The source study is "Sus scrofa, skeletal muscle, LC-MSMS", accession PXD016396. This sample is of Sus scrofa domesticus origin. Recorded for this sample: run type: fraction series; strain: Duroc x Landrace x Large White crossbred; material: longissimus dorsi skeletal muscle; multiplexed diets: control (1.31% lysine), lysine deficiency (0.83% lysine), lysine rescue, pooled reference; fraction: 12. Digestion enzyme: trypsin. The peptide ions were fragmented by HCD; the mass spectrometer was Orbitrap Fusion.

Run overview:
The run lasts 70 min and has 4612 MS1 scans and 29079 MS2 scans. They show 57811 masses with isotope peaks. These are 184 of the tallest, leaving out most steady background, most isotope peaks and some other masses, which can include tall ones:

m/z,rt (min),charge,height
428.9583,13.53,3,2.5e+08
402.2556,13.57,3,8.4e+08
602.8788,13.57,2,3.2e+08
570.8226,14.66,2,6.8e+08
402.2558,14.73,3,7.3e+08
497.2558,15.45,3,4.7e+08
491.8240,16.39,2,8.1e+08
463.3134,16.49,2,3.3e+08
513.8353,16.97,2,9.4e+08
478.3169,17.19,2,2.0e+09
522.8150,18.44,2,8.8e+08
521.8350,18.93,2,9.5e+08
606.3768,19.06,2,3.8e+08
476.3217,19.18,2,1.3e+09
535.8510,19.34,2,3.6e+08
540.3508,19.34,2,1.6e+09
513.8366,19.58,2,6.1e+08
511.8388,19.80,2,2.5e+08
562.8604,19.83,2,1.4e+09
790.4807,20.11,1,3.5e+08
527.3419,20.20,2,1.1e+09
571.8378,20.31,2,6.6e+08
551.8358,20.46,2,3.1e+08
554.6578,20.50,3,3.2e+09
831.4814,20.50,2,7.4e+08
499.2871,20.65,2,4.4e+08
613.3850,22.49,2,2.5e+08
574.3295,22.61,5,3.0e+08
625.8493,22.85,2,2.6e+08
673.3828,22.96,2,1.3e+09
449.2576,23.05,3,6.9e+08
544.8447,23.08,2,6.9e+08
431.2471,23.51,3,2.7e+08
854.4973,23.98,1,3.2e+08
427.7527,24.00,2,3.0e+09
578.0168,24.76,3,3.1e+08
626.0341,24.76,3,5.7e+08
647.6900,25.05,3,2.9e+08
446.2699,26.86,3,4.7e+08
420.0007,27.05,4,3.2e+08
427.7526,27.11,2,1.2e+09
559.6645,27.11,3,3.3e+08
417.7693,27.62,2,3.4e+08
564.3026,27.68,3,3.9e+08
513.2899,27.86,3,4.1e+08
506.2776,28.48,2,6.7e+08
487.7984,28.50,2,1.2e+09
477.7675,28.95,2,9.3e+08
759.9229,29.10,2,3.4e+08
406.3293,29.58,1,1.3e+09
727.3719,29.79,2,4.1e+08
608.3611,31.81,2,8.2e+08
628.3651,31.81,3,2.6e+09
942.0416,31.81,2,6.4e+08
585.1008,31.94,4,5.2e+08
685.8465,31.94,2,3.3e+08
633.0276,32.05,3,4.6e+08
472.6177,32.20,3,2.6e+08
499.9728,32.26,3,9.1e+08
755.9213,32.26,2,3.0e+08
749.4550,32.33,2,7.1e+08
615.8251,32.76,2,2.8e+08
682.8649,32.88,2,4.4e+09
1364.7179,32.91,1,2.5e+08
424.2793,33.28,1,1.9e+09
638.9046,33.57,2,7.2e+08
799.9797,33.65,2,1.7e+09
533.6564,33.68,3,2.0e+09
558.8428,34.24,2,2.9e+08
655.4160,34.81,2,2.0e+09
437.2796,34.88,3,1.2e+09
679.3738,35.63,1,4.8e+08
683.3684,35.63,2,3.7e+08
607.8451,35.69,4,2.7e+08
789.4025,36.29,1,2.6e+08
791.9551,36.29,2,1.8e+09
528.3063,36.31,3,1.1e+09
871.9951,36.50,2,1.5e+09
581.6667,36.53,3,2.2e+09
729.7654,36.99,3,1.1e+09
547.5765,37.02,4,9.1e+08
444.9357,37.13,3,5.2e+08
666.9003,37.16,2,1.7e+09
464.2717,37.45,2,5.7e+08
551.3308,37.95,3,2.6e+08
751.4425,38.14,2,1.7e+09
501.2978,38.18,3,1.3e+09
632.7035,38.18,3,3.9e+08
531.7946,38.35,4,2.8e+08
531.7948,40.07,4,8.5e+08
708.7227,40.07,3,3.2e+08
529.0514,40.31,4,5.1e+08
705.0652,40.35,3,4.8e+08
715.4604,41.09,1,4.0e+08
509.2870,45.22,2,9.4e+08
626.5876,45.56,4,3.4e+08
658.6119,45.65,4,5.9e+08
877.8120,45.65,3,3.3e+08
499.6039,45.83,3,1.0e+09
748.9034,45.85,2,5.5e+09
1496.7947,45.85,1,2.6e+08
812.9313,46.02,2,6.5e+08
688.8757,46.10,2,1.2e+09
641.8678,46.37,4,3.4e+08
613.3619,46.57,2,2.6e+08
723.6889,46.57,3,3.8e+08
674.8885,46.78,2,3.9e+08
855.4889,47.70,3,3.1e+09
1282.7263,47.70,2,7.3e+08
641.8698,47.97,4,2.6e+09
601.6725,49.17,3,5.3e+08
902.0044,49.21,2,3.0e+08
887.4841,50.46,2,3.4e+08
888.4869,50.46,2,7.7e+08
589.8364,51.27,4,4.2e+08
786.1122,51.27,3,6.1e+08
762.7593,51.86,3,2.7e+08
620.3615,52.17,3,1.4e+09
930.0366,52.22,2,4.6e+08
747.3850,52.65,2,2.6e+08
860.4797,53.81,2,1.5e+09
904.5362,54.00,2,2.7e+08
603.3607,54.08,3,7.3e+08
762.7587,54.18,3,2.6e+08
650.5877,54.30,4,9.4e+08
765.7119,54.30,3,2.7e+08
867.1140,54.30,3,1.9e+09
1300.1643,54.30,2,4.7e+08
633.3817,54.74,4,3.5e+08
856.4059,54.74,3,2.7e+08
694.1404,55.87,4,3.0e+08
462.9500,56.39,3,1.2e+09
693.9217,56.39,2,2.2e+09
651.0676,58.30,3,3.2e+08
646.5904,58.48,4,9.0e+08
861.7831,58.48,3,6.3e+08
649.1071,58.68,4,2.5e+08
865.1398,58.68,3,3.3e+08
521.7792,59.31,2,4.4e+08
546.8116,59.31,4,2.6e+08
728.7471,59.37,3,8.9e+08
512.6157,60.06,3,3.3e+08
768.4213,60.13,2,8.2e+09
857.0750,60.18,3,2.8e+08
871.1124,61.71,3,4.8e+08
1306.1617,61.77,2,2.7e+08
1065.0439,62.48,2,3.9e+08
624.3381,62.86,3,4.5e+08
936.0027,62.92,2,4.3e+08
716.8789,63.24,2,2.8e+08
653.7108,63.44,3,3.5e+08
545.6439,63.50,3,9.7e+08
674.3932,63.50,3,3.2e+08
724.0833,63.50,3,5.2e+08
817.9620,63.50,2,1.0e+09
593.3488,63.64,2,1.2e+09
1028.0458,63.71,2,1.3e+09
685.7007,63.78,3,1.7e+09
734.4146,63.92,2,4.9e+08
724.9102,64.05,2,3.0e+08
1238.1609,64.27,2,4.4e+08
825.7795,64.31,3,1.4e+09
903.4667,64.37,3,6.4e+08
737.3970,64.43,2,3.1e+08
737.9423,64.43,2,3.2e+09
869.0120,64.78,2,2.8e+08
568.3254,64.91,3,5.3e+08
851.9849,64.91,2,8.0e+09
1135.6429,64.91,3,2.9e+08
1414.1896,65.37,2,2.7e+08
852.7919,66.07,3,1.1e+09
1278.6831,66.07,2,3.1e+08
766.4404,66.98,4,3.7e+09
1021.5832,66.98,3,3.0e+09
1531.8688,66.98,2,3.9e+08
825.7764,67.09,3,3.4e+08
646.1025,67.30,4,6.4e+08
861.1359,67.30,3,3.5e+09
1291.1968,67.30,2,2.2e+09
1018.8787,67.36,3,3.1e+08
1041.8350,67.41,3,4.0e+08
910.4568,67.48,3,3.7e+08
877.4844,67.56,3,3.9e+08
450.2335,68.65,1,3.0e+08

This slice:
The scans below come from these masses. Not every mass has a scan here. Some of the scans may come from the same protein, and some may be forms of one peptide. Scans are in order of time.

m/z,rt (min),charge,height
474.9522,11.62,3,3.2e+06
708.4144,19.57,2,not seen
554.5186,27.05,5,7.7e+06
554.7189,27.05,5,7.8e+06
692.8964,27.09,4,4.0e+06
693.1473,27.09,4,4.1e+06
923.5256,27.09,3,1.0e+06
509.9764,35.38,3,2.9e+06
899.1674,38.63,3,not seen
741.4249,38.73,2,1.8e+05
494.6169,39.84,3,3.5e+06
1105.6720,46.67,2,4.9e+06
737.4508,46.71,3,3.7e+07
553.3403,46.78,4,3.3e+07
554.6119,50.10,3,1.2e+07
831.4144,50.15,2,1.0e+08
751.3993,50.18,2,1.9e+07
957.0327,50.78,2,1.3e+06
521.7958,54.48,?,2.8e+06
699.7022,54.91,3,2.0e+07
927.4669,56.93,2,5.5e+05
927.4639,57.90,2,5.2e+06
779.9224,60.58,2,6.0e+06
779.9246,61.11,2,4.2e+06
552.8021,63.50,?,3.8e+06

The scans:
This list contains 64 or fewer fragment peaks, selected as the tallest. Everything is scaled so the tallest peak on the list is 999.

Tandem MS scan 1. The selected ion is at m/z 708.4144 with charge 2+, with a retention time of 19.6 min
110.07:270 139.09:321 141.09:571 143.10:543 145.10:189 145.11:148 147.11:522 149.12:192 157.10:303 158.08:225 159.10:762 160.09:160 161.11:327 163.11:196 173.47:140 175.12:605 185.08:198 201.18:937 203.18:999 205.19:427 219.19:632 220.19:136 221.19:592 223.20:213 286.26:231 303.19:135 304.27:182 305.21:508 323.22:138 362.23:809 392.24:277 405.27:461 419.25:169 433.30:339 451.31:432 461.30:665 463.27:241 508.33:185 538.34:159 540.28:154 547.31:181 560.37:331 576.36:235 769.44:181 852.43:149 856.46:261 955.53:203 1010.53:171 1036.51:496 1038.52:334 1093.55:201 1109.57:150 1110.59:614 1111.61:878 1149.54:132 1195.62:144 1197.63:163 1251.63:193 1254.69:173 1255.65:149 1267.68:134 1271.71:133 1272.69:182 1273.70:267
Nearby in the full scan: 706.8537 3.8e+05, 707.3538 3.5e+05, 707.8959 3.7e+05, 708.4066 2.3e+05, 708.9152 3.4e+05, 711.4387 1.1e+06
Peptide: (+304.21)-GVVSSGSSK(+304.21)
P(correct): 99%
Protein: Titin (A0A480SN35)
Annotated peaks: [(362.23, "b1"), (433.30, "a2"), (451.31, "y1"), (461.30, "b2"), (538.34, "y2"), (560.37, "b3"), (769.44, "y5"), (856.46, "y6"), (955.53, "y7")]

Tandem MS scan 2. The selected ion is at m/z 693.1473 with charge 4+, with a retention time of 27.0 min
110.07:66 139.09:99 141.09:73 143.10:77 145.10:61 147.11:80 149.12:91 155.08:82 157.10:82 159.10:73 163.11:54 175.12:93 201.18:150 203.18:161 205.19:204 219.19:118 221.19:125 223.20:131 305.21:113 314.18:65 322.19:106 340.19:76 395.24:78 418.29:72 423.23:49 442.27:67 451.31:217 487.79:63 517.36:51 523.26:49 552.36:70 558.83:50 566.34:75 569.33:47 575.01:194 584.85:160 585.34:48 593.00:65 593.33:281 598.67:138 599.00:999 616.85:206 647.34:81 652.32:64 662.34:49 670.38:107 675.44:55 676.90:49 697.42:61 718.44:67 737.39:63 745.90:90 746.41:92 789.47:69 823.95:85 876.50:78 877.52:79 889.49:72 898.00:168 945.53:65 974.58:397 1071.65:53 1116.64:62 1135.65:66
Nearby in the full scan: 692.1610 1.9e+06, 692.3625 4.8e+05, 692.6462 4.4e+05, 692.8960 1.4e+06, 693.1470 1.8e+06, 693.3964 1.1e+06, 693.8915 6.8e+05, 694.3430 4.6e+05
Peptide: (+304.21)-TK(+304.21)YDRPGRPDPPEVTK(+304.21) with an M+1 precursor
P(correct): 70%
Protein: Titin (A0A480SN35), if the peptide is right
Annotated peaks: [(451.31, "y1"), (487.79, "y6++"), (523.26, "internal-PGRPD"), (552.36, "y2"), (558.83, "b4++"), (599.00, "b10+++"), (877.52, "y5"), (889.49, "b10-NH3++"), (898.00, "b10++"), (974.58, "y6"), (1116.64, "b4")]

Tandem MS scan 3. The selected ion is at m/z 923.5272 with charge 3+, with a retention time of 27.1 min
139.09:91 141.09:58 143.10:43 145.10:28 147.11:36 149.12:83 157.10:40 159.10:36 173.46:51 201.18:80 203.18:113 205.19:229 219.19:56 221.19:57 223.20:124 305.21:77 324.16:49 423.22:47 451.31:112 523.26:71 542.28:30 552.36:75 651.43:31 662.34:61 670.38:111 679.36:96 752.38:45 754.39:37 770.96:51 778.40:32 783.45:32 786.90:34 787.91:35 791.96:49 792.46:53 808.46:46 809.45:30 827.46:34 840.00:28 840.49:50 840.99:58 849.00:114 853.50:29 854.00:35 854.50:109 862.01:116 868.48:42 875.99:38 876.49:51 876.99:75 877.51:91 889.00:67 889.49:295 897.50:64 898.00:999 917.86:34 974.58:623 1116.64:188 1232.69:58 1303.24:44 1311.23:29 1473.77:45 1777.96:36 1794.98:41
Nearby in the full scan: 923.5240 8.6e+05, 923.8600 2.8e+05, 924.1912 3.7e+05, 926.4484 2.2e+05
Peptide: (+304.21)-TK(+304.21)YDRPGRPDPPEVTK(+304.21)
P(correct): 90%
Protein: Titin (A0A480SN35)
Annotated peaks: [(451.31, "y1"), (552.36, "y2"), (651.43, "y3"), (783.45, "b8-NH3++"), (791.96, "b8++"), (792.46, "b8++ isotope"), (840.49, "b9++"), (840.99, "b9++ isotope"), (877.51, "y5"), (889.00, "b10-H2O++"), (889.49, "b10-NH3++"), (898.00, "b10++"), (917.86, "parent-NH3+++"), (974.58, "y6"), (1116.64, "b4"), (1777.96, "b10-NH3"), (1794.98, "b10")]

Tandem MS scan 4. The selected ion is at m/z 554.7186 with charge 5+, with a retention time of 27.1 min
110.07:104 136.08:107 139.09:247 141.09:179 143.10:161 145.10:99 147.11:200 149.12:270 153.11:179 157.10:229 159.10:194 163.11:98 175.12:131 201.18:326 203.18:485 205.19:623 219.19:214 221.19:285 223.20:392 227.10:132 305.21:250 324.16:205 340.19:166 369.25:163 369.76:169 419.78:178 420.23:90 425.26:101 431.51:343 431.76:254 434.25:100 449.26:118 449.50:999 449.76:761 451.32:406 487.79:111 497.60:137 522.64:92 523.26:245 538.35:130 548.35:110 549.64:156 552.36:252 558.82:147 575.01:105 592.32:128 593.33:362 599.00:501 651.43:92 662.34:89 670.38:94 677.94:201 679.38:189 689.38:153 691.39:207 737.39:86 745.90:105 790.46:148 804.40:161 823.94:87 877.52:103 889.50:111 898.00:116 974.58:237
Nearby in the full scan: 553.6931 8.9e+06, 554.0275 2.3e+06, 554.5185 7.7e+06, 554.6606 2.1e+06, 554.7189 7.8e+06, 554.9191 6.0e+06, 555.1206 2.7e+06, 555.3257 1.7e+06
Peptide: (+304.21)-TK(+304.21)YDRPGRPDPPEVTK(+304.21) with an M+1 precursor
P(correct): 85%
Protein: Titin (A0A480SN35)
Annotated peaks: [(136.08, "immonium Y"), (419.78, "b2++"), (451.32, "y1"), (487.79, "y6++"), (552.36, "y2"), (558.82, "b4++"), (599.00, "b10+++"), (651.43, "y3"), (691.39, "y10-H2O++"), (877.52, "y5"), (889.50, "b10-NH3++"), (898.00, "b10++"), (974.58, "y6")]

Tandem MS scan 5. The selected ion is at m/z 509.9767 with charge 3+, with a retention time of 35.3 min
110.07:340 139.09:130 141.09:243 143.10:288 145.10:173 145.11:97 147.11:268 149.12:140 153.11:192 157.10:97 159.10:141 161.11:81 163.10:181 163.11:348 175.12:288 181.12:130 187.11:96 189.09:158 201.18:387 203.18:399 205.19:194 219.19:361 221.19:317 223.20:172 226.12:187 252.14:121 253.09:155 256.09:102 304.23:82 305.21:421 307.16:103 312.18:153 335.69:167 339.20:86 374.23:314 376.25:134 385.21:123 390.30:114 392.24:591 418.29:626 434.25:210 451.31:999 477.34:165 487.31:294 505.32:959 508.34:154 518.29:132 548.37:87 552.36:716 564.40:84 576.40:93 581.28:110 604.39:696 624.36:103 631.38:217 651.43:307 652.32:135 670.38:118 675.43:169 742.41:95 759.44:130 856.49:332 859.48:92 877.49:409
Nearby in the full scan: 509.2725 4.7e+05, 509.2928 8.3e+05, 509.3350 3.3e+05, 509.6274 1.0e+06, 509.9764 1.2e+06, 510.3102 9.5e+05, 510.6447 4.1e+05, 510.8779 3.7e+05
Peptide: (+304.21)-SIVASDVTK(+304.21)
P(correct): 99%
Protein: Titin (A0A480SN35)
Annotated peaks: [(392.24, "b1"), (451.31, "y1"), (487.31, "b2-H2O"), (505.32, "b2"), (552.36, "y2"), (576.40, "a3"), (604.39, "b3"), (651.43, "y3"), (675.43, "b4"), (859.48, "b6-H2O"), (877.49, "b6")]

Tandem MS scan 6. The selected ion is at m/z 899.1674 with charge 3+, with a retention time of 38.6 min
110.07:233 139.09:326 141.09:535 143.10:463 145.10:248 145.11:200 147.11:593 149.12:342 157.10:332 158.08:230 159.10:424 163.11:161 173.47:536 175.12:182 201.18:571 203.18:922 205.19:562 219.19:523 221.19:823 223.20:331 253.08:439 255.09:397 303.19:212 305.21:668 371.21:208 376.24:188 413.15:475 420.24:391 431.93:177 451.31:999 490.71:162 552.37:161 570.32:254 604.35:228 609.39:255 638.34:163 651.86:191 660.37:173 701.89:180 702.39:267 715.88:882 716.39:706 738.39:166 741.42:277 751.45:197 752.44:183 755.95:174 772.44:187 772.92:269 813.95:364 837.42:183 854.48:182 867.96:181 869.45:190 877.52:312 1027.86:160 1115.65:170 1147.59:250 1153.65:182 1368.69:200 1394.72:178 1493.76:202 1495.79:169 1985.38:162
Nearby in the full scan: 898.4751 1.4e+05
Peptide: (+304.21)-K(+304.21)DTGEYQITVSNAAGTK(+304.21)
P(correct): 98%
Protein: Titin (A0A480SN35)
Annotated peaks: [(305.21, "tag ion"), (451.31, "y1"), (552.37, "y2"), (570.32, "b5++"), (609.39, "y3"), (651.86, "b6++"), (715.88, "b7++"), (751.45, "y5"), (772.44, "b8++"), (813.95, "b9-H2O++")]

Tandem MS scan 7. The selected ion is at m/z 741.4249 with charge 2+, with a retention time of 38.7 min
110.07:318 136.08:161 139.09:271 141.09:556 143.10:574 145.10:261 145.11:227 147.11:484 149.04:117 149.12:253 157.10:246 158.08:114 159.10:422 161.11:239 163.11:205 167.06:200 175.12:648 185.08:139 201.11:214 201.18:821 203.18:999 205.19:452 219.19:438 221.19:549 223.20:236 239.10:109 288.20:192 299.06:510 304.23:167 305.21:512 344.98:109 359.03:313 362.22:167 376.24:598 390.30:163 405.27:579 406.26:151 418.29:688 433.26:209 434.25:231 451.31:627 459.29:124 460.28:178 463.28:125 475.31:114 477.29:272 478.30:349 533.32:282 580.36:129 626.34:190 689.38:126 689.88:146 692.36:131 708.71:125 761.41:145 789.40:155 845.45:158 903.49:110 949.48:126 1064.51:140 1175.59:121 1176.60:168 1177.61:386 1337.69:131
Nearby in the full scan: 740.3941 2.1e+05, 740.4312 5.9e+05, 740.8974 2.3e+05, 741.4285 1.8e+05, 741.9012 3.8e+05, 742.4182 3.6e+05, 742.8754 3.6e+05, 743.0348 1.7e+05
Peptide: (+304.21)-TGYYLEK(+304.21)
P(correct): 75%
Protein: Titin (A0A480SN35), if the peptide is right
Annotated peaks: [(136.08, "immonium Y"), (406.26, "b1"), (451.31, "y1"), (463.28, "b2"), (580.36, "y2"), (626.34, "b3"), (761.41, "a4"), (789.40, "b4")]

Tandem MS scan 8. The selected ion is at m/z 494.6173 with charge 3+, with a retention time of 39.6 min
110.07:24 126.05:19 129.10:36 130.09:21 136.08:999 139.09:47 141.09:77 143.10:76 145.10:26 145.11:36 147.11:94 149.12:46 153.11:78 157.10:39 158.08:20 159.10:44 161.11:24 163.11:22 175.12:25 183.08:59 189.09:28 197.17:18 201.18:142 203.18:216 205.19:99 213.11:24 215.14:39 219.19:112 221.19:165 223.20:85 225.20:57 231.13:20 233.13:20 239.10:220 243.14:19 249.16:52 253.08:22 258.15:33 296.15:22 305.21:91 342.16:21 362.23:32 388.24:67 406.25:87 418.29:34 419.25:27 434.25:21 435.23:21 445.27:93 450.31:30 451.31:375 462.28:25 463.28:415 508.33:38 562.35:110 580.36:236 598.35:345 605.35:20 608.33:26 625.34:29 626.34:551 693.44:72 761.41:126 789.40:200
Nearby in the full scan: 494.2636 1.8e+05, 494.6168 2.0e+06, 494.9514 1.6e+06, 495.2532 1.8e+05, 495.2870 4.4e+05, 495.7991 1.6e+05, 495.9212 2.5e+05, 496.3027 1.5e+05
Peptide: (+304.21)-TGYYLEK(+304.21)
P(correct): 99%
Protein: Titin (A0A480SN35)
Annotated peaks: [(136.08, "immonium Y"), (305.21, "tag ion"), (406.25, "b1"), (445.27, "b2-H2O"), (451.31, "y1"), (463.28, "b2"), (562.35, "y2-H2O"), (580.36, "y2"), (598.35, "a3"), (608.33, "b3-H2O"), (626.34, "b3"), (693.44, "y3"), (761.41, "a4"), (789.40, "b4")]

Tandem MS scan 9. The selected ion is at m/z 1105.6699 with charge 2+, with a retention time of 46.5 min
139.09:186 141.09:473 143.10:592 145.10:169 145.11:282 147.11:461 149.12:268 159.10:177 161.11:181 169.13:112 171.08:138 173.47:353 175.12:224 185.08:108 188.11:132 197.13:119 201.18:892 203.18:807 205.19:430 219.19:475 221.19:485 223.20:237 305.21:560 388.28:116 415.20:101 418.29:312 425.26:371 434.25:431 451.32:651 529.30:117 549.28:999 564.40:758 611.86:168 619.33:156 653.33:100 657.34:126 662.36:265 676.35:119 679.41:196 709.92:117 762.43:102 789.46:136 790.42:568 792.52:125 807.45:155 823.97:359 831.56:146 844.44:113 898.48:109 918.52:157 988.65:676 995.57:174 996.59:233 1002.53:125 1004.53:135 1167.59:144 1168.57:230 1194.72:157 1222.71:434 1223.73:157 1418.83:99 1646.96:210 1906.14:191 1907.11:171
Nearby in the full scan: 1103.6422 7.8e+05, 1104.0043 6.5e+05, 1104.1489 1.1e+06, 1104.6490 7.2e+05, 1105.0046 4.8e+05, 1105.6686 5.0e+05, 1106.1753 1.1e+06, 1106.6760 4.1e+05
Peptide: (+304.21)-EDLQK(+304.21)PVLDLK(+304.21)
P(correct): 99%
Protein: Titin (A0A480SN35)
Annotated peaks: [(305.21, "tag ion"), (434.25, "b1"), (451.32, "y1"), (549.28, "b2"), (564.40, "y2"), (611.86, "b5++"), (662.36, "b3"), (679.41, "y3"), (709.92, "b7++"), (762.43, "a4"), (790.42, "b4"), (792.52, "y4"), (823.97, "b9++"), (831.56, "y9++"), (988.65, "y6"), (1194.72, "a5"), (1222.71, "b5"), (1418.83, "b7"), (1646.96, "b9")]

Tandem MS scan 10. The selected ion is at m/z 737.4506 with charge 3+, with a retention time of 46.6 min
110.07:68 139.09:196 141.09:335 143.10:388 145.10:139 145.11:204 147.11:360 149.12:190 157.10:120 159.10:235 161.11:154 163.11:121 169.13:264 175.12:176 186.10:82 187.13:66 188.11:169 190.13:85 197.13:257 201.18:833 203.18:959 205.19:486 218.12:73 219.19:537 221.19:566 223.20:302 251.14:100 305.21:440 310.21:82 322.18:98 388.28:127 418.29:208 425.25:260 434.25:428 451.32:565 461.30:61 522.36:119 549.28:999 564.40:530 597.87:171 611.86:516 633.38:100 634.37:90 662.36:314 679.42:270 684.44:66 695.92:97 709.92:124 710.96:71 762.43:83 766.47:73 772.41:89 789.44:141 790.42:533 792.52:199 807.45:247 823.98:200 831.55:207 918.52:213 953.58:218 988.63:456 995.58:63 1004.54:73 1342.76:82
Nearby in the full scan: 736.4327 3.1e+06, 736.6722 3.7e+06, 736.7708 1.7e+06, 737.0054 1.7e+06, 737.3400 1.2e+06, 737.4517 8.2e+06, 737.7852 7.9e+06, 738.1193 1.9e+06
Same neutral mass as scan 9, in a different charge state and at about the same time. The peaks in common include that scan's b5++, b7++, b9++, y1, y2, y3, y4 and y6.
Peptide: (+304.21)-EDLQK(+304.21)PVLDLK(+304.21)
P(correct): 99%
Protein: Titin (A0A480SN35)
Annotated peaks: [(305.21, "tag ion"), (310.21, "internal-PVL"), (434.25, "b1"), (451.32, "y1"), (549.28, "b2"), (564.40, "y2"), (611.86, "b5++"), (634.37, "a3"), (662.36, "b3"), (679.42, "y3"), (709.92, "b7++"), (710.96, "y7++"), (762.43, "a4"), (766.47, "b8++"), (772.41, "b4-H2O"), (790.42, "b4"), (792.52, "y4"), (823.98, "b9++"), (988.63, "y6")]

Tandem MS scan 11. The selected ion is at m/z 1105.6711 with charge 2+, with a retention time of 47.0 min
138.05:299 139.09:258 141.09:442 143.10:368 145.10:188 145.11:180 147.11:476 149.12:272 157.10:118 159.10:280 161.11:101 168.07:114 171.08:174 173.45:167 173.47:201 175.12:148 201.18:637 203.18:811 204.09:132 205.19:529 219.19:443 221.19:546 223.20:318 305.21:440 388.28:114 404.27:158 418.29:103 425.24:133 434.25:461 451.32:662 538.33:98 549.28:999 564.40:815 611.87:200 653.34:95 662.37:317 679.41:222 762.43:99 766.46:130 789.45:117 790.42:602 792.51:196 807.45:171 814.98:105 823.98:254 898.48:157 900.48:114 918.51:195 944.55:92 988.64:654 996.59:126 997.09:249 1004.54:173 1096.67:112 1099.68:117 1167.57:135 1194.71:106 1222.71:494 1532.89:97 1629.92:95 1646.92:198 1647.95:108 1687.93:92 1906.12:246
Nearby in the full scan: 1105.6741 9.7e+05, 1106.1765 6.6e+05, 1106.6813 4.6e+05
The same neutral mass as scan 10, in a different charge state and at about the same time. Recurring here: that scan's b5++, b8++, b9++, y1, y2, y3, y4 and y6.
Peptide: (+304.21)-EDLQK(+304.21)PVLDLK(+304.21)
P(correct): 99%
Protein: Titin (A0A480SN35)
Annotated peaks: [(434.25, "b1"), (451.32, "y1"), (549.28, "b2"), (564.40, "y2"), (611.87, "b5++"), (662.37, "b3"), (679.41, "y3"), (762.43, "a4"), (766.46, "b8++"), (790.42, "b4"), (792.51, "y4"), (814.98, "b9-H2O++"), (823.98, "b9++"), (988.64, "y6"), (1096.67, "parent-H2O++"), (1222.71, "b5"), (1629.92, "b9-NH3"), (1646.92, "b9")]

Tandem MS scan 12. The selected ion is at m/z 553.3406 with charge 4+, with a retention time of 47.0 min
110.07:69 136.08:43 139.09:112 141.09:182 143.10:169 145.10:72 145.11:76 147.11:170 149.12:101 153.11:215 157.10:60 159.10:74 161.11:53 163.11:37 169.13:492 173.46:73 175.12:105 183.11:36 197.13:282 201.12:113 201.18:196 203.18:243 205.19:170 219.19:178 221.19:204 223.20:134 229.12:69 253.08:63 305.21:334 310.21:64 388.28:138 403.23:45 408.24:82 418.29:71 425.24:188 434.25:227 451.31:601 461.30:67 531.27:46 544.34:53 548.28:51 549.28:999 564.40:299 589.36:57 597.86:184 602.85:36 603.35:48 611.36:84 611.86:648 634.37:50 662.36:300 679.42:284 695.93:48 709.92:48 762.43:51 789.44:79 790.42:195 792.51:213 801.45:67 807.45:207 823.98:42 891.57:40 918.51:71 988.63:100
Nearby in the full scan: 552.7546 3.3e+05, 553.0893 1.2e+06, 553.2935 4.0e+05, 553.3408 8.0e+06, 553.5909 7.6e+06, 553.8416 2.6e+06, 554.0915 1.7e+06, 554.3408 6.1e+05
Same neutral mass as scan 10, at another charge and at about the same time. Recurring here: that scan's b5++, b7++, b9++, y1, y2, y3, y4 and y6.
Peptide: (+304.21)-EDLQK(+304.21)PVLDLK(+304.21)
P(correct): 99%
Protein: Titin (A0A480SN35)
Annotated peaks: [(169.13, "internal-PV-CO"), (197.13, "internal-PV"), (305.21, "tag ion"), (310.21, "internal-PVL"), (434.25, "b1"), (451.31, "y1"), (531.27, "b2-H2O"), (549.28, "b2"), (564.40, "y2"), (602.85, "b5-H2O++"), (603.35, "b5-NH3++"), (611.86, "b5++"), (634.37, "a3"), (662.36, "b3"), (679.42, "y3"), (709.92, "b7++"), (790.42, "b4"), (792.51, "y4"), (823.98, "b9++"), (891.57, "y5"), (988.63, "y6")]

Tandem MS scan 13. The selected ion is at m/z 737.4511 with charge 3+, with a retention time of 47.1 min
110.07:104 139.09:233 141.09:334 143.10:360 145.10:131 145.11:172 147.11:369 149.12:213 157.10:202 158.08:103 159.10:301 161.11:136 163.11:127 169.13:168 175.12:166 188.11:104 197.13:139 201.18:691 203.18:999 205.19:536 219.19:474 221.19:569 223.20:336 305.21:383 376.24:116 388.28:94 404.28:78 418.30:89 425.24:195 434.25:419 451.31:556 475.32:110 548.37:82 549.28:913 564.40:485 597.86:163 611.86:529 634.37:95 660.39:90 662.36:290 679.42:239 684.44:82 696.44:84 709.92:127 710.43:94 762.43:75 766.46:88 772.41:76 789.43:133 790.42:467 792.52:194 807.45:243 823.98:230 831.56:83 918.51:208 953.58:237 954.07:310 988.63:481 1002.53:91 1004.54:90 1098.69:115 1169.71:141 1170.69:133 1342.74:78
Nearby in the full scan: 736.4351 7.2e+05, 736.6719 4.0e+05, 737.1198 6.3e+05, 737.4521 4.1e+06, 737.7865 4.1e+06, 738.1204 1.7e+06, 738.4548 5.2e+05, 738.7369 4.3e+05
Same precursor as scan 10. Recurring here: that scan's b7++, b8++, b9++, y1, y2, y3, y4 and y6.
Peptide: (+304.21)-EDLQK(+304.21)PVLDLK(+304.21)
P(correct): 99%
Protein: Titin (A0A480SN35)
Annotated peaks: [(305.21, "tag ion"), (434.25, "b1"), (451.31, "y1"), (549.28, "b2"), (564.40, "y2"), (611.86, "b5++"), (634.37, "a3"), (660.39, "b6++"), (662.36, "b3"), (679.42, "y3"), (709.92, "b7++"), (766.46, "b8++"), (772.41, "b4-H2O"), (790.42, "b4"), (792.52, "y4"), (823.98, "b9++"), (988.63, "y6")]

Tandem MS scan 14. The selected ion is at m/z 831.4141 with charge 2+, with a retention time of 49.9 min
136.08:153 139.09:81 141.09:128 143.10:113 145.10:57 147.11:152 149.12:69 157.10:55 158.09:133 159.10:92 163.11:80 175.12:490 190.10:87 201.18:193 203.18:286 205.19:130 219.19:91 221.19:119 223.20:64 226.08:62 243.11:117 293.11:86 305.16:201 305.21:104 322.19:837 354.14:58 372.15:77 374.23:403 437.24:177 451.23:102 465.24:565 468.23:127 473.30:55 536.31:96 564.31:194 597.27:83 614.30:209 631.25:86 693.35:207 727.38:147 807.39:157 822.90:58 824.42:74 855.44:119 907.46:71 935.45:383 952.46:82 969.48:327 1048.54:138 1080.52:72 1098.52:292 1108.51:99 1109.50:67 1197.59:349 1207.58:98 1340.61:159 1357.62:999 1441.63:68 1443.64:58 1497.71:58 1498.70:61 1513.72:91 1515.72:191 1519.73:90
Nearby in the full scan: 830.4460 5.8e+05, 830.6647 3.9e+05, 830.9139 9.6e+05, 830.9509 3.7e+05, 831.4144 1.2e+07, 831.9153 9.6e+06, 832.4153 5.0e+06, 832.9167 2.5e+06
Peptide: (+304.21)-C(+57.02)VENQIYEFR
P(correct): 99%
Protein: Titin (A0A480SN35)
Annotated peaks: [(136.08, "immonium Y"), (158.09, "y1-NH3"), (175.12, "y1"), (243.11, "internal-NQ"), (293.11, "internal-YE"), (305.16, "y2-NH3"), (322.19, "y2"), (354.14, "internal-ENQ-H2O"), (372.15, "internal-ENQ"), (437.24, "a1"), (451.23, "y3"), (465.24, "b1"), (536.31, "a2"), (564.31, "b2"), (597.27, "y4-NH3"), (614.30, "y4"), (693.35, "b3"), (727.38, "y5"), (807.39, "b4"), (822.90, "parent-NH3++"), (855.44, "y6"), (907.46, "a5"), (935.45, "b5"), (952.46, "y7-NH3"), (969.48, "y7"), (1048.54, "b6"), (1080.52, "y8-H2O"), (1098.52, "y8"), (1197.59, "y9")]

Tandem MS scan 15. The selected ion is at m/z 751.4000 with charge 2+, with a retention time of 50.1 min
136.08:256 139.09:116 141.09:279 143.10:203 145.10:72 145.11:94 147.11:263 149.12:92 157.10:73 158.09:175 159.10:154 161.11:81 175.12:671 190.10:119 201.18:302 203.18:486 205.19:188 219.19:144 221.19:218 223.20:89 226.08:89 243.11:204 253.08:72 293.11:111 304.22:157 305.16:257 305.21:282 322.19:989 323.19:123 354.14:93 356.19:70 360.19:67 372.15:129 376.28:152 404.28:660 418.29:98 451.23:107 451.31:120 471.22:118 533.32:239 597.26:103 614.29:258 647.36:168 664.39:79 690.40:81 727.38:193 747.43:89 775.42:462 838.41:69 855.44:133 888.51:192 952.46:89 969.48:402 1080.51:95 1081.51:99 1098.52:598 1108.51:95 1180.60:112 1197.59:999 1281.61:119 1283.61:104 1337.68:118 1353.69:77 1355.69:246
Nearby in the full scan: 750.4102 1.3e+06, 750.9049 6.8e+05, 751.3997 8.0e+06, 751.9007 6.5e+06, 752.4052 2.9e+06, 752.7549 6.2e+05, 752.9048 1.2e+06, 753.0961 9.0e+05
Compared with scan 14, this peptide measures about 160.03 Da lighter. The two peak together, so the shorter may have broken off the longer in the ion source. The peaks in common include that scan's y1, y2, y3, y4, y5, y6, y7 and y8. Shifted by that mass: that scan's b2 to 404.28 (b1 here), b3 to 533.32 (b2 here), b4 to 647.36 (b3 here), b5 to 775.42 (b4 here), b6 to 888.51 (b5 here).
Peptide: (+304.21)-VENQIYEFR
P(correct): 99%
Protein: Titin (A0A480SN35)
Annotated peaks: [(136.08, "immonium Y"), (158.09, "y1-NH3"), (175.12, "y1"), (243.11, "internal-NQ"), (293.11, "internal-YE"), (305.16, "y2-NH3"), (322.19, "y2"), (354.14, "internal-ENQ-H2O"), (356.19, "internal-NQI"), (372.15, "internal-ENQ"), (376.28, "a1"), (404.28, "b1"), (451.23, "y3"), (533.32, "b2"), (597.26, "y4-NH3"), (614.29, "y4"), (647.36, "b3"), (727.38, "y5"), (747.43, "a4"), (775.42, "b4"), (838.41, "y6-NH3"), (855.44, "y6"), (888.51, "b5"), (952.46, "y7-NH3"), (969.48, "y7"), (1080.51, "y8-H2O"), (1081.51, "y8-NH3"), (1098.52, "y8")]

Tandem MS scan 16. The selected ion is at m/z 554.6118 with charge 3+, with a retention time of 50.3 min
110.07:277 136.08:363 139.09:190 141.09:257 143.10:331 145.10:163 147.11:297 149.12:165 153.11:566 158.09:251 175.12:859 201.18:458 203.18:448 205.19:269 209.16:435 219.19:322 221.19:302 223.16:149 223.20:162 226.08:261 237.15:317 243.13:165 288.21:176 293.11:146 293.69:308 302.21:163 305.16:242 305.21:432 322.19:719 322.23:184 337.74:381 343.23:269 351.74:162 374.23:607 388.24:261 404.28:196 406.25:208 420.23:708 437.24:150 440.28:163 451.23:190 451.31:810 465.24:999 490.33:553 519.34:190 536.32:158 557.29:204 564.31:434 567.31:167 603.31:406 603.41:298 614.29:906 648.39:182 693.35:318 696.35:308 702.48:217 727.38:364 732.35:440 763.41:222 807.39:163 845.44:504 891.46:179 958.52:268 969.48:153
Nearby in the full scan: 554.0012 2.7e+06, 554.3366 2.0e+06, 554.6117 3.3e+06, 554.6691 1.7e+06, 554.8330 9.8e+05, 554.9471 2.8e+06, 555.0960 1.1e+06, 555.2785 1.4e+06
The same neutral mass as scan 14, at another charge and at about the same time. Recurring here: that scan's b3, b4, y1, y2, y3, y4, y5 and y7.
Peptide: (+304.21)-C(+57.02)VENQIYEFR
P(correct): 99%
Protein: Titin (A0A480SN35)
Annotated peaks: [(136.08, "immonium Y"), (158.09, "y1-NH3"), (175.12, "y1"), (305.16, "y2-NH3"), (322.19, "y2"), (437.24, "a1"), (451.23, "y3"), (465.24, "b1"), (536.32, "a2"), (564.31, "b2"), (614.29, "y4"), (693.35, "b3"), (727.38, "y5"), (807.39, "b4"), (969.48, "y7")]

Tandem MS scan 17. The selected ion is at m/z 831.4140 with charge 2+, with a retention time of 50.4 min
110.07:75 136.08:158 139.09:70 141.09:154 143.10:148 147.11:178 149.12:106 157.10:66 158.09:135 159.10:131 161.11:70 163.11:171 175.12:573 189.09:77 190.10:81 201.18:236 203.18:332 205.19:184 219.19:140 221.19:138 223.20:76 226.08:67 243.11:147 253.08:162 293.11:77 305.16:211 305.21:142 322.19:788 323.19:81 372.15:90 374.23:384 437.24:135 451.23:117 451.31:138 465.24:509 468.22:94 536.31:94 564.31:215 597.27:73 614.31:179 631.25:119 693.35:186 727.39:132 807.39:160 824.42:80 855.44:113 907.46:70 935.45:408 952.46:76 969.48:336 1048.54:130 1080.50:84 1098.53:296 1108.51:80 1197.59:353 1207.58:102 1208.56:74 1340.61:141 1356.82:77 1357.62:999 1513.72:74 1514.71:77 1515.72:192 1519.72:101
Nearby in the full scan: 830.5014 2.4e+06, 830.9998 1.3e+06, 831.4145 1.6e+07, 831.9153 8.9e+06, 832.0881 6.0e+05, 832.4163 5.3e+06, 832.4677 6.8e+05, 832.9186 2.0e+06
Same neutral mass as scan 16, at another charge and at about the same time. The peaks in common include that scan's b3, b4, y1, y2, y3, y4, y5 and y7.
Peptide: (+304.21)-C(+57.02)VENQIYEFR
P(correct): 99%
Protein: Titin (A0A480SN35)
Annotated peaks: [(136.08, "immonium Y"), (158.09, "y1-NH3"), (175.12, "y1"), (243.11, "internal-NQ"), (293.11, "internal-YE"), (305.16, "y2-NH3"), (322.19, "y2"), (372.15, "internal-ENQ"), (437.24, "a1"), (451.23, "y3"), (465.24, "b1"), (536.31, "a2"), (564.31, "b2"), (597.27, "y4-NH3"), (614.31, "y4"), (693.35, "b3"), (727.39, "y5"), (807.39, "b4"), (855.44, "y6"), (907.46, "a5"), (935.45, "b5"), (952.46, "y7-NH3"), (969.48, "y7"), (1048.54, "b6"), (1080.50, "y8-H2O"), (1098.53, "y8"), (1197.59, "y9")]

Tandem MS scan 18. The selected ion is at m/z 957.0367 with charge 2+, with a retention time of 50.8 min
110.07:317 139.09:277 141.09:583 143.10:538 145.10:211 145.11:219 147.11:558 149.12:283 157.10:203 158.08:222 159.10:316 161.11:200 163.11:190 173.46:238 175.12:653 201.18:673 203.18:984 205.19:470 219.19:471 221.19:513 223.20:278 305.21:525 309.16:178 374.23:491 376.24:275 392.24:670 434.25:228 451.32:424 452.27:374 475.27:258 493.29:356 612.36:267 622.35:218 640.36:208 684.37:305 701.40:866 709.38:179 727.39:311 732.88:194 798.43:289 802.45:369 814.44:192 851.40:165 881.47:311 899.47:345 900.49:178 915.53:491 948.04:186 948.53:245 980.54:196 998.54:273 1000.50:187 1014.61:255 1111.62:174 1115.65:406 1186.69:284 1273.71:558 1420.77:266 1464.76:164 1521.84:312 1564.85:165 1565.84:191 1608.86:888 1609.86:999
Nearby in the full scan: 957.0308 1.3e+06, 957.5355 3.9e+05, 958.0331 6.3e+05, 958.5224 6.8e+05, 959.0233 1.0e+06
Peptide: (+304.21)-STFSATVLTPGATVTR
P(correct): 99%
Protein: Titin (A0A480SN35)
Annotated peaks: [(175.12, "y1"), (392.24, "b1"), (493.29, "b2"), (612.36, "a3"), (622.35, "b3-H2O"), (640.36, "b3"), (684.37, "y7-NH3"), (701.40, "y7"), (709.38, "b4-H2O"), (727.39, "b4"), (798.43, "b5"), (802.45, "y8"), (881.47, "b6-H2O"), (899.47, "b6"), (915.53, "y9"), (948.04, "parent-H2O++"), (948.53, "parent-NH3++"), (980.54, "b7-H2O"), (998.54, "b7"), (1014.61, "y10"), (1111.62, "b8"), (1115.65, "y11"), (1186.69, "y12"), (1273.71, "y13"), (1420.77, "y14"), (1521.84, "y15")]

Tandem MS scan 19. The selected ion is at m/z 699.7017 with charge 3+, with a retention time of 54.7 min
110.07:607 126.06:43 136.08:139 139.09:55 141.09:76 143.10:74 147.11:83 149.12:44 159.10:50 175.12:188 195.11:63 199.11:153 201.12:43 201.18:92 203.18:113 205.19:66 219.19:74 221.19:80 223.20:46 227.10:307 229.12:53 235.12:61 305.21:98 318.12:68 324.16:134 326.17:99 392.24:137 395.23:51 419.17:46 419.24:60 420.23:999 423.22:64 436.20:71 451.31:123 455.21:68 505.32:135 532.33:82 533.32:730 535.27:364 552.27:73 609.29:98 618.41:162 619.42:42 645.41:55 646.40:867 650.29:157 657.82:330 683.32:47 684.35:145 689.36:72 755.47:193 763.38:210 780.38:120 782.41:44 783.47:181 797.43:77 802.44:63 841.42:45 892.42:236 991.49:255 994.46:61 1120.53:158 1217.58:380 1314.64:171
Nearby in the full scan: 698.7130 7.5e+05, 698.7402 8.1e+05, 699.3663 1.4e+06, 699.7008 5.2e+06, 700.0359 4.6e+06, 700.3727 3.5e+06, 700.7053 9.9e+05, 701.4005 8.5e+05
Peptide: (+304.21)-DILHPPEVELDVTC(+57.02)R
P(correct): 99%
Protein: Titin (A0A480SN35)
Annotated peaks: [(110.07, "immonium H"), (175.12, "y1"), (195.11, "internal-PP"), (199.11, "internal-PE-CO"), (201.12, "internal-VT"), (227.10, "internal-PE"), (229.12, "internal-EV"), (235.12, "internal-HP"), (318.12, "y2-NH3"), (324.16, "internal-PPE"), (326.17, "internal-PEV"), (392.24, "b4++"), (419.17, "y3-NH3"), (420.23, "b1"), (423.22, "internal-PPEV"), (436.20, "y3"), (455.21, "internal-PEVE"), (505.32, "a2"), (533.32, "b2"), (535.27, "y4"), (552.27, "internal-PPEVE"), (609.29, "y10++"), (618.41, "a3"), (646.40, "b3"), (650.29, "y5"), (657.82, "y11++"), (683.32, "internal-PEVELD"), (755.47, "a4"), (763.38, "y6"), (783.47, "b4"), (892.42, "y7"), (991.49, "y8"), (1120.53, "y9"), (1217.58, "y10"), (1314.64, "y11")]

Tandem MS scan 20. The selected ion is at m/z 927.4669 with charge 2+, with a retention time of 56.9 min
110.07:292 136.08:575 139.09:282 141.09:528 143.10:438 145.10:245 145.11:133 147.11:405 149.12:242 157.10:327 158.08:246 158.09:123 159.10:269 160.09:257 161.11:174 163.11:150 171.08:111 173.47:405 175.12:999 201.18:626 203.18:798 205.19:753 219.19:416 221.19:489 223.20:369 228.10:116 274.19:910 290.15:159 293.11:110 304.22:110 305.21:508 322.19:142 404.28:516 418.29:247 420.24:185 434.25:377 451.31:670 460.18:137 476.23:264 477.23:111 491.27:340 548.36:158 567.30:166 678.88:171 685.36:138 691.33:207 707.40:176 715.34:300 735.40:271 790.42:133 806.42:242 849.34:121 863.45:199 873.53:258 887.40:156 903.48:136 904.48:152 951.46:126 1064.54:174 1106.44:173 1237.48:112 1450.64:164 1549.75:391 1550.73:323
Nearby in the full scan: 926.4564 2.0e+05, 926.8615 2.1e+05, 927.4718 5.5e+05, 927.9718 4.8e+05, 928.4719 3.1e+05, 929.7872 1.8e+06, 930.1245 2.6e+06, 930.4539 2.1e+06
Peptide: (+304.21)-VTGLYEGN(+0.98)TYEFR
P(correct): 55%
Protein: Titin (A0A480SN35), if the peptide is right
Annotated peaks: [(136.08, "immonium Y"), (158.09, "y1-NH3"), (175.12, "y1"), (322.19, "y2"), (404.28, "b1"), (715.34, "y5"), (887.40, "y7"), (1450.64, "y12")]

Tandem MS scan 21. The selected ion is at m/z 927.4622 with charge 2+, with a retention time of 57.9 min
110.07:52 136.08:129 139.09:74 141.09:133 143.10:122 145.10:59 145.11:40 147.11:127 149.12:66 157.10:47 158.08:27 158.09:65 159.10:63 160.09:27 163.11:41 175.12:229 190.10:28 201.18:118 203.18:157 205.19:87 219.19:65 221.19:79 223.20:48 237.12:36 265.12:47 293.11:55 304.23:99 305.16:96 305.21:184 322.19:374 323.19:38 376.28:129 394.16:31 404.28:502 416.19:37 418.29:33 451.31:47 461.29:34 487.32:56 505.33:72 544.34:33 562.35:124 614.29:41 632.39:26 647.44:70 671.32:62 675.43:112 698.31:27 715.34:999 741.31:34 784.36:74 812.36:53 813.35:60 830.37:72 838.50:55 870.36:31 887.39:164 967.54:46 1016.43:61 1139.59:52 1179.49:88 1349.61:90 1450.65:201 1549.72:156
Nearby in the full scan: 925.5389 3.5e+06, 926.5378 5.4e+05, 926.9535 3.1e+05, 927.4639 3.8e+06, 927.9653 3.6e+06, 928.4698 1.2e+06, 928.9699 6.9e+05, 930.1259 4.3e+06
Peptide: (+304.21)-VTGLYEGN(+0.98)TYEFR
P(correct): 99%
Protein: Titin (A0A480SN35)
Annotated peaks: [(136.08, "immonium Y"), (158.09, "y1-NH3"), (175.12, "y1"), (237.12, "internal-TY-CO"), (265.12, "internal-TY"), (293.11, "internal-YE"), (305.16, "y2-NH3"), (322.19, "y2"), (376.28, "a1"), (394.16, "internal-TYE"), (404.28, "b1"), (487.32, "b2-H2O"), (505.33, "b2"), (544.34, "b3-H2O"), (562.35, "b3"), (614.29, "y4"), (647.44, "a4"), (675.43, "b4"), (698.31, "y5-NH3"), (715.34, "y5"), (812.36, "y6-H2O"), (813.35, "y6-NH3"), (830.37, "y6"), (838.50, "b5"), (870.36, "y7-NH3"), (887.39, "y7"), (967.54, "b6"), (1016.43, "y8"), (1139.59, "b8"), (1179.49, "y9"), (1349.61, "y11"), (1450.65, "y12")]

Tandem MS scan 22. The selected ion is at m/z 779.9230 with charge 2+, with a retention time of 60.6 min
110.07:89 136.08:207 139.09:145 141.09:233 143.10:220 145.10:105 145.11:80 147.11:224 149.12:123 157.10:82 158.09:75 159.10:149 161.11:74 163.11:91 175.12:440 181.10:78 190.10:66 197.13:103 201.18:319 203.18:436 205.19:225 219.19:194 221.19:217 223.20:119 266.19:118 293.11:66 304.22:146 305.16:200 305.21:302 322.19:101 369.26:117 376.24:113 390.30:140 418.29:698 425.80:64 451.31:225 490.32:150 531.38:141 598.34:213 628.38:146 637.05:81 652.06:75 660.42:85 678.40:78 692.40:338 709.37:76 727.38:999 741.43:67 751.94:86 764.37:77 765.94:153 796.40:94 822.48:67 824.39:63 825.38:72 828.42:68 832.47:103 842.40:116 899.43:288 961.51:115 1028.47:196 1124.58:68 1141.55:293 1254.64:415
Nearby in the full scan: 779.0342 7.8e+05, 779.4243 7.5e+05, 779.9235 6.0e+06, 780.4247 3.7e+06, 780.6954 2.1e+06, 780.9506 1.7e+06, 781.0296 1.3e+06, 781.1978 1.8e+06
Peptide: (+304.21)-LIEGN(+0.98)EYIFR
P(correct): 50%
Lower-ranked matches: (+304.21)-LLEGN(+0.98)EYIFR 50%
Mass alone cannot separate the I and L versions.
Protein: Titin (A0A480SN35)
Annotated peaks, assuming the first: [(136.08, "immonium Y"), (158.09, "y1-NH3"), (175.12, "y1"), (293.11, "internal-EY"), (305.16, "y2-NH3"), (322.19, "y2"), (390.30, "a1"), (418.29, "b1"), (531.38, "b2"), (598.34, "y4"), (660.42, "b3"), (709.37, "y5-H2O"), (727.38, "y5"), (824.39, "y6-H2O"), (825.38, "y6-NH3"), (832.47, "b5"), (842.40, "y6"), (899.43, "y7"), (961.51, "b6"), (1028.47, "y8"), (1124.58, "b7"), (1141.55, "y9")]

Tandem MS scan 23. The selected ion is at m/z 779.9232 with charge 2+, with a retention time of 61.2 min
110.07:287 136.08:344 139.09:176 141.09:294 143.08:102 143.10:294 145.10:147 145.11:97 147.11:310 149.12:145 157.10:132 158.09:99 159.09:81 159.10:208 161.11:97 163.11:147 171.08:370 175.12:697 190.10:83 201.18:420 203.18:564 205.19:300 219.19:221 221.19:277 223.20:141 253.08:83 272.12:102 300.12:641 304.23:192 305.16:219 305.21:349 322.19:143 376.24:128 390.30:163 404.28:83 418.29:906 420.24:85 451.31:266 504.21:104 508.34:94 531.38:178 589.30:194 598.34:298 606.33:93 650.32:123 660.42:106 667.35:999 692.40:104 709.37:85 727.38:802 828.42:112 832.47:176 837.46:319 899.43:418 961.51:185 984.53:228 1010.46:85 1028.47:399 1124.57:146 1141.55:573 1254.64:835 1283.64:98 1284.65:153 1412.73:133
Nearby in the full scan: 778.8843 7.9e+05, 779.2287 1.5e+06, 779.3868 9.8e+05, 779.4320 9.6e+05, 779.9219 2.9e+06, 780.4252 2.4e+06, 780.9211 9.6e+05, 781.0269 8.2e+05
Peptide: (+304.21)-LIEGN(+0.98)EYIFR
P(correct): 50%
Lower-ranked matches: (+304.21)-LLEGN(+0.98)EYIFR 50%
Mass alone cannot separate the I and L versions.
Protein: Titin (A0A480SN35)
Annotated peaks, assuming the first: [(136.08, "immonium Y"), (158.09, "y1-NH3"), (175.12, "y1"), (305.16, "y2-NH3"), (322.19, "y2"), (390.30, "a1"), (418.29, "b1"), (531.38, "b2"), (598.34, "y4"), (660.42, "b3"), (709.37, "y5-H2O"), (727.38, "y5"), (832.47, "b5"), (899.43, "y7"), (961.51, "b6"), (1010.46, "y8-H2O"), (1028.47, "y8"), (1124.57, "b7"), (1141.55, "y9")]

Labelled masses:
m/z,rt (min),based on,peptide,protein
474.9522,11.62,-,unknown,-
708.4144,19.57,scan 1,(+304.21)-GVVSSGSSK(+304.21),Titin (A0A480SN35)
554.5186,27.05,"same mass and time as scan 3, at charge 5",(+304.21)-TK(+304.21)YDRPGRPDPPEVTK(+304.21),Titin (A0A480SN35)
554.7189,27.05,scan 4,(+304.21)-TK(+304.21)YDRPGRPDPPEVTK(+304.21) with an M+1 precursor,Titin (A0A480SN35)
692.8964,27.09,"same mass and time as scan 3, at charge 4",(+304.21)-TK(+304.21)YDRPGRPDPPEVTK(+304.21),Titin (A0A480SN35)
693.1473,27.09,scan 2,(+304.21)-TK(+304.21)YDRPGRPDPPEVTK(+304.21) with an M+1 precursor (uncertain),"Titin (A0A480SN35), if the peptide is right"
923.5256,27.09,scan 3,(+304.21)-TK(+304.21)YDRPGRPDPPEVTK(+304.21),Titin (A0A480SN35)
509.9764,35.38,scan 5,(+304.21)-SIVASDVTK(+304.21),Titin (A0A480SN35)
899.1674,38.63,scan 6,(+304.21)-K(+304.21)DTGEYQITVSNAAGTK(+304.21),Titin (A0A480SN35)
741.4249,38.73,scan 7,(+304.21)-TGYYLEK(+304.21) (uncertain),"Titin (A0A480SN35), if the peptide is right"
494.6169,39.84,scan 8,(+304.21)-TGYYLEK(+304.21),Titin (A0A480SN35)
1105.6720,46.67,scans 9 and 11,(+304.21)-EDLQK(+304.21)PVLDLK(+304.21),Titin (A0A480SN35)
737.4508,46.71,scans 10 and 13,(+304.21)-EDLQK(+304.21)PVLDLK(+304.21),Titin (A0A480SN35)
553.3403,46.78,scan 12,(+304.21)-EDLQK(+304.21)PVLDLK(+304.21),Titin (A0A480SN35)
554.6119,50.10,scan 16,(+304.21)-C(+57.02)VENQIYEFR,Titin (A0A480SN35)
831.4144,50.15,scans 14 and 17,(+304.21)-C(+57.02)VENQIYEFR,Titin (A0A480SN35)
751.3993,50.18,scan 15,(+304.21)-VENQIYEFR,Titin (A0A480SN35)
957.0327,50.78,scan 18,(+304.21)-STFSATVLTPGATVTR,Titin (A0A480SN35)
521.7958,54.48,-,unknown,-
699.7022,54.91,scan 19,(+304.21)-DILHPPEVELDVTC(+57.02)R,Titin (A0A480SN35)
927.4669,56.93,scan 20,(+304.21)-VTGLYEGN(+0.98)TYEFR (uncertain),"Titin (A0A480SN35), if the peptide is right"
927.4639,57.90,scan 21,(+304.21)-VTGLYEGN(+0.98)TYEFR,Titin (A0A480SN35)
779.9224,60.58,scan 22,(+304.21)-LIEGN(+0.98)EYIFR (I or L uncertain),Titin (A0A480SN35)
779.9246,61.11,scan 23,(+304.21)-LIEGN(+0.98)EYIFR (I or L uncertain),Titin (A0A480SN35)
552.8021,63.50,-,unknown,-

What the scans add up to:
- Scans 1, 3, 4, 5, 6, 8, 9, 10, 11, 12, 13, 14, 15, 16, 17, 18, 19, 21, 22 and 23: 12 peptides of Titin (A0A480SN35). These scans cover residues 12351-12367, 12427-12435, 12539-12551, 12676-12690, 12824-12832, 12940-12949, 12971-12981, 13119-13144, 13166-13181 and 13203-13209 of its 28113 residues. Scans 2, 7 and 20 may belong here too.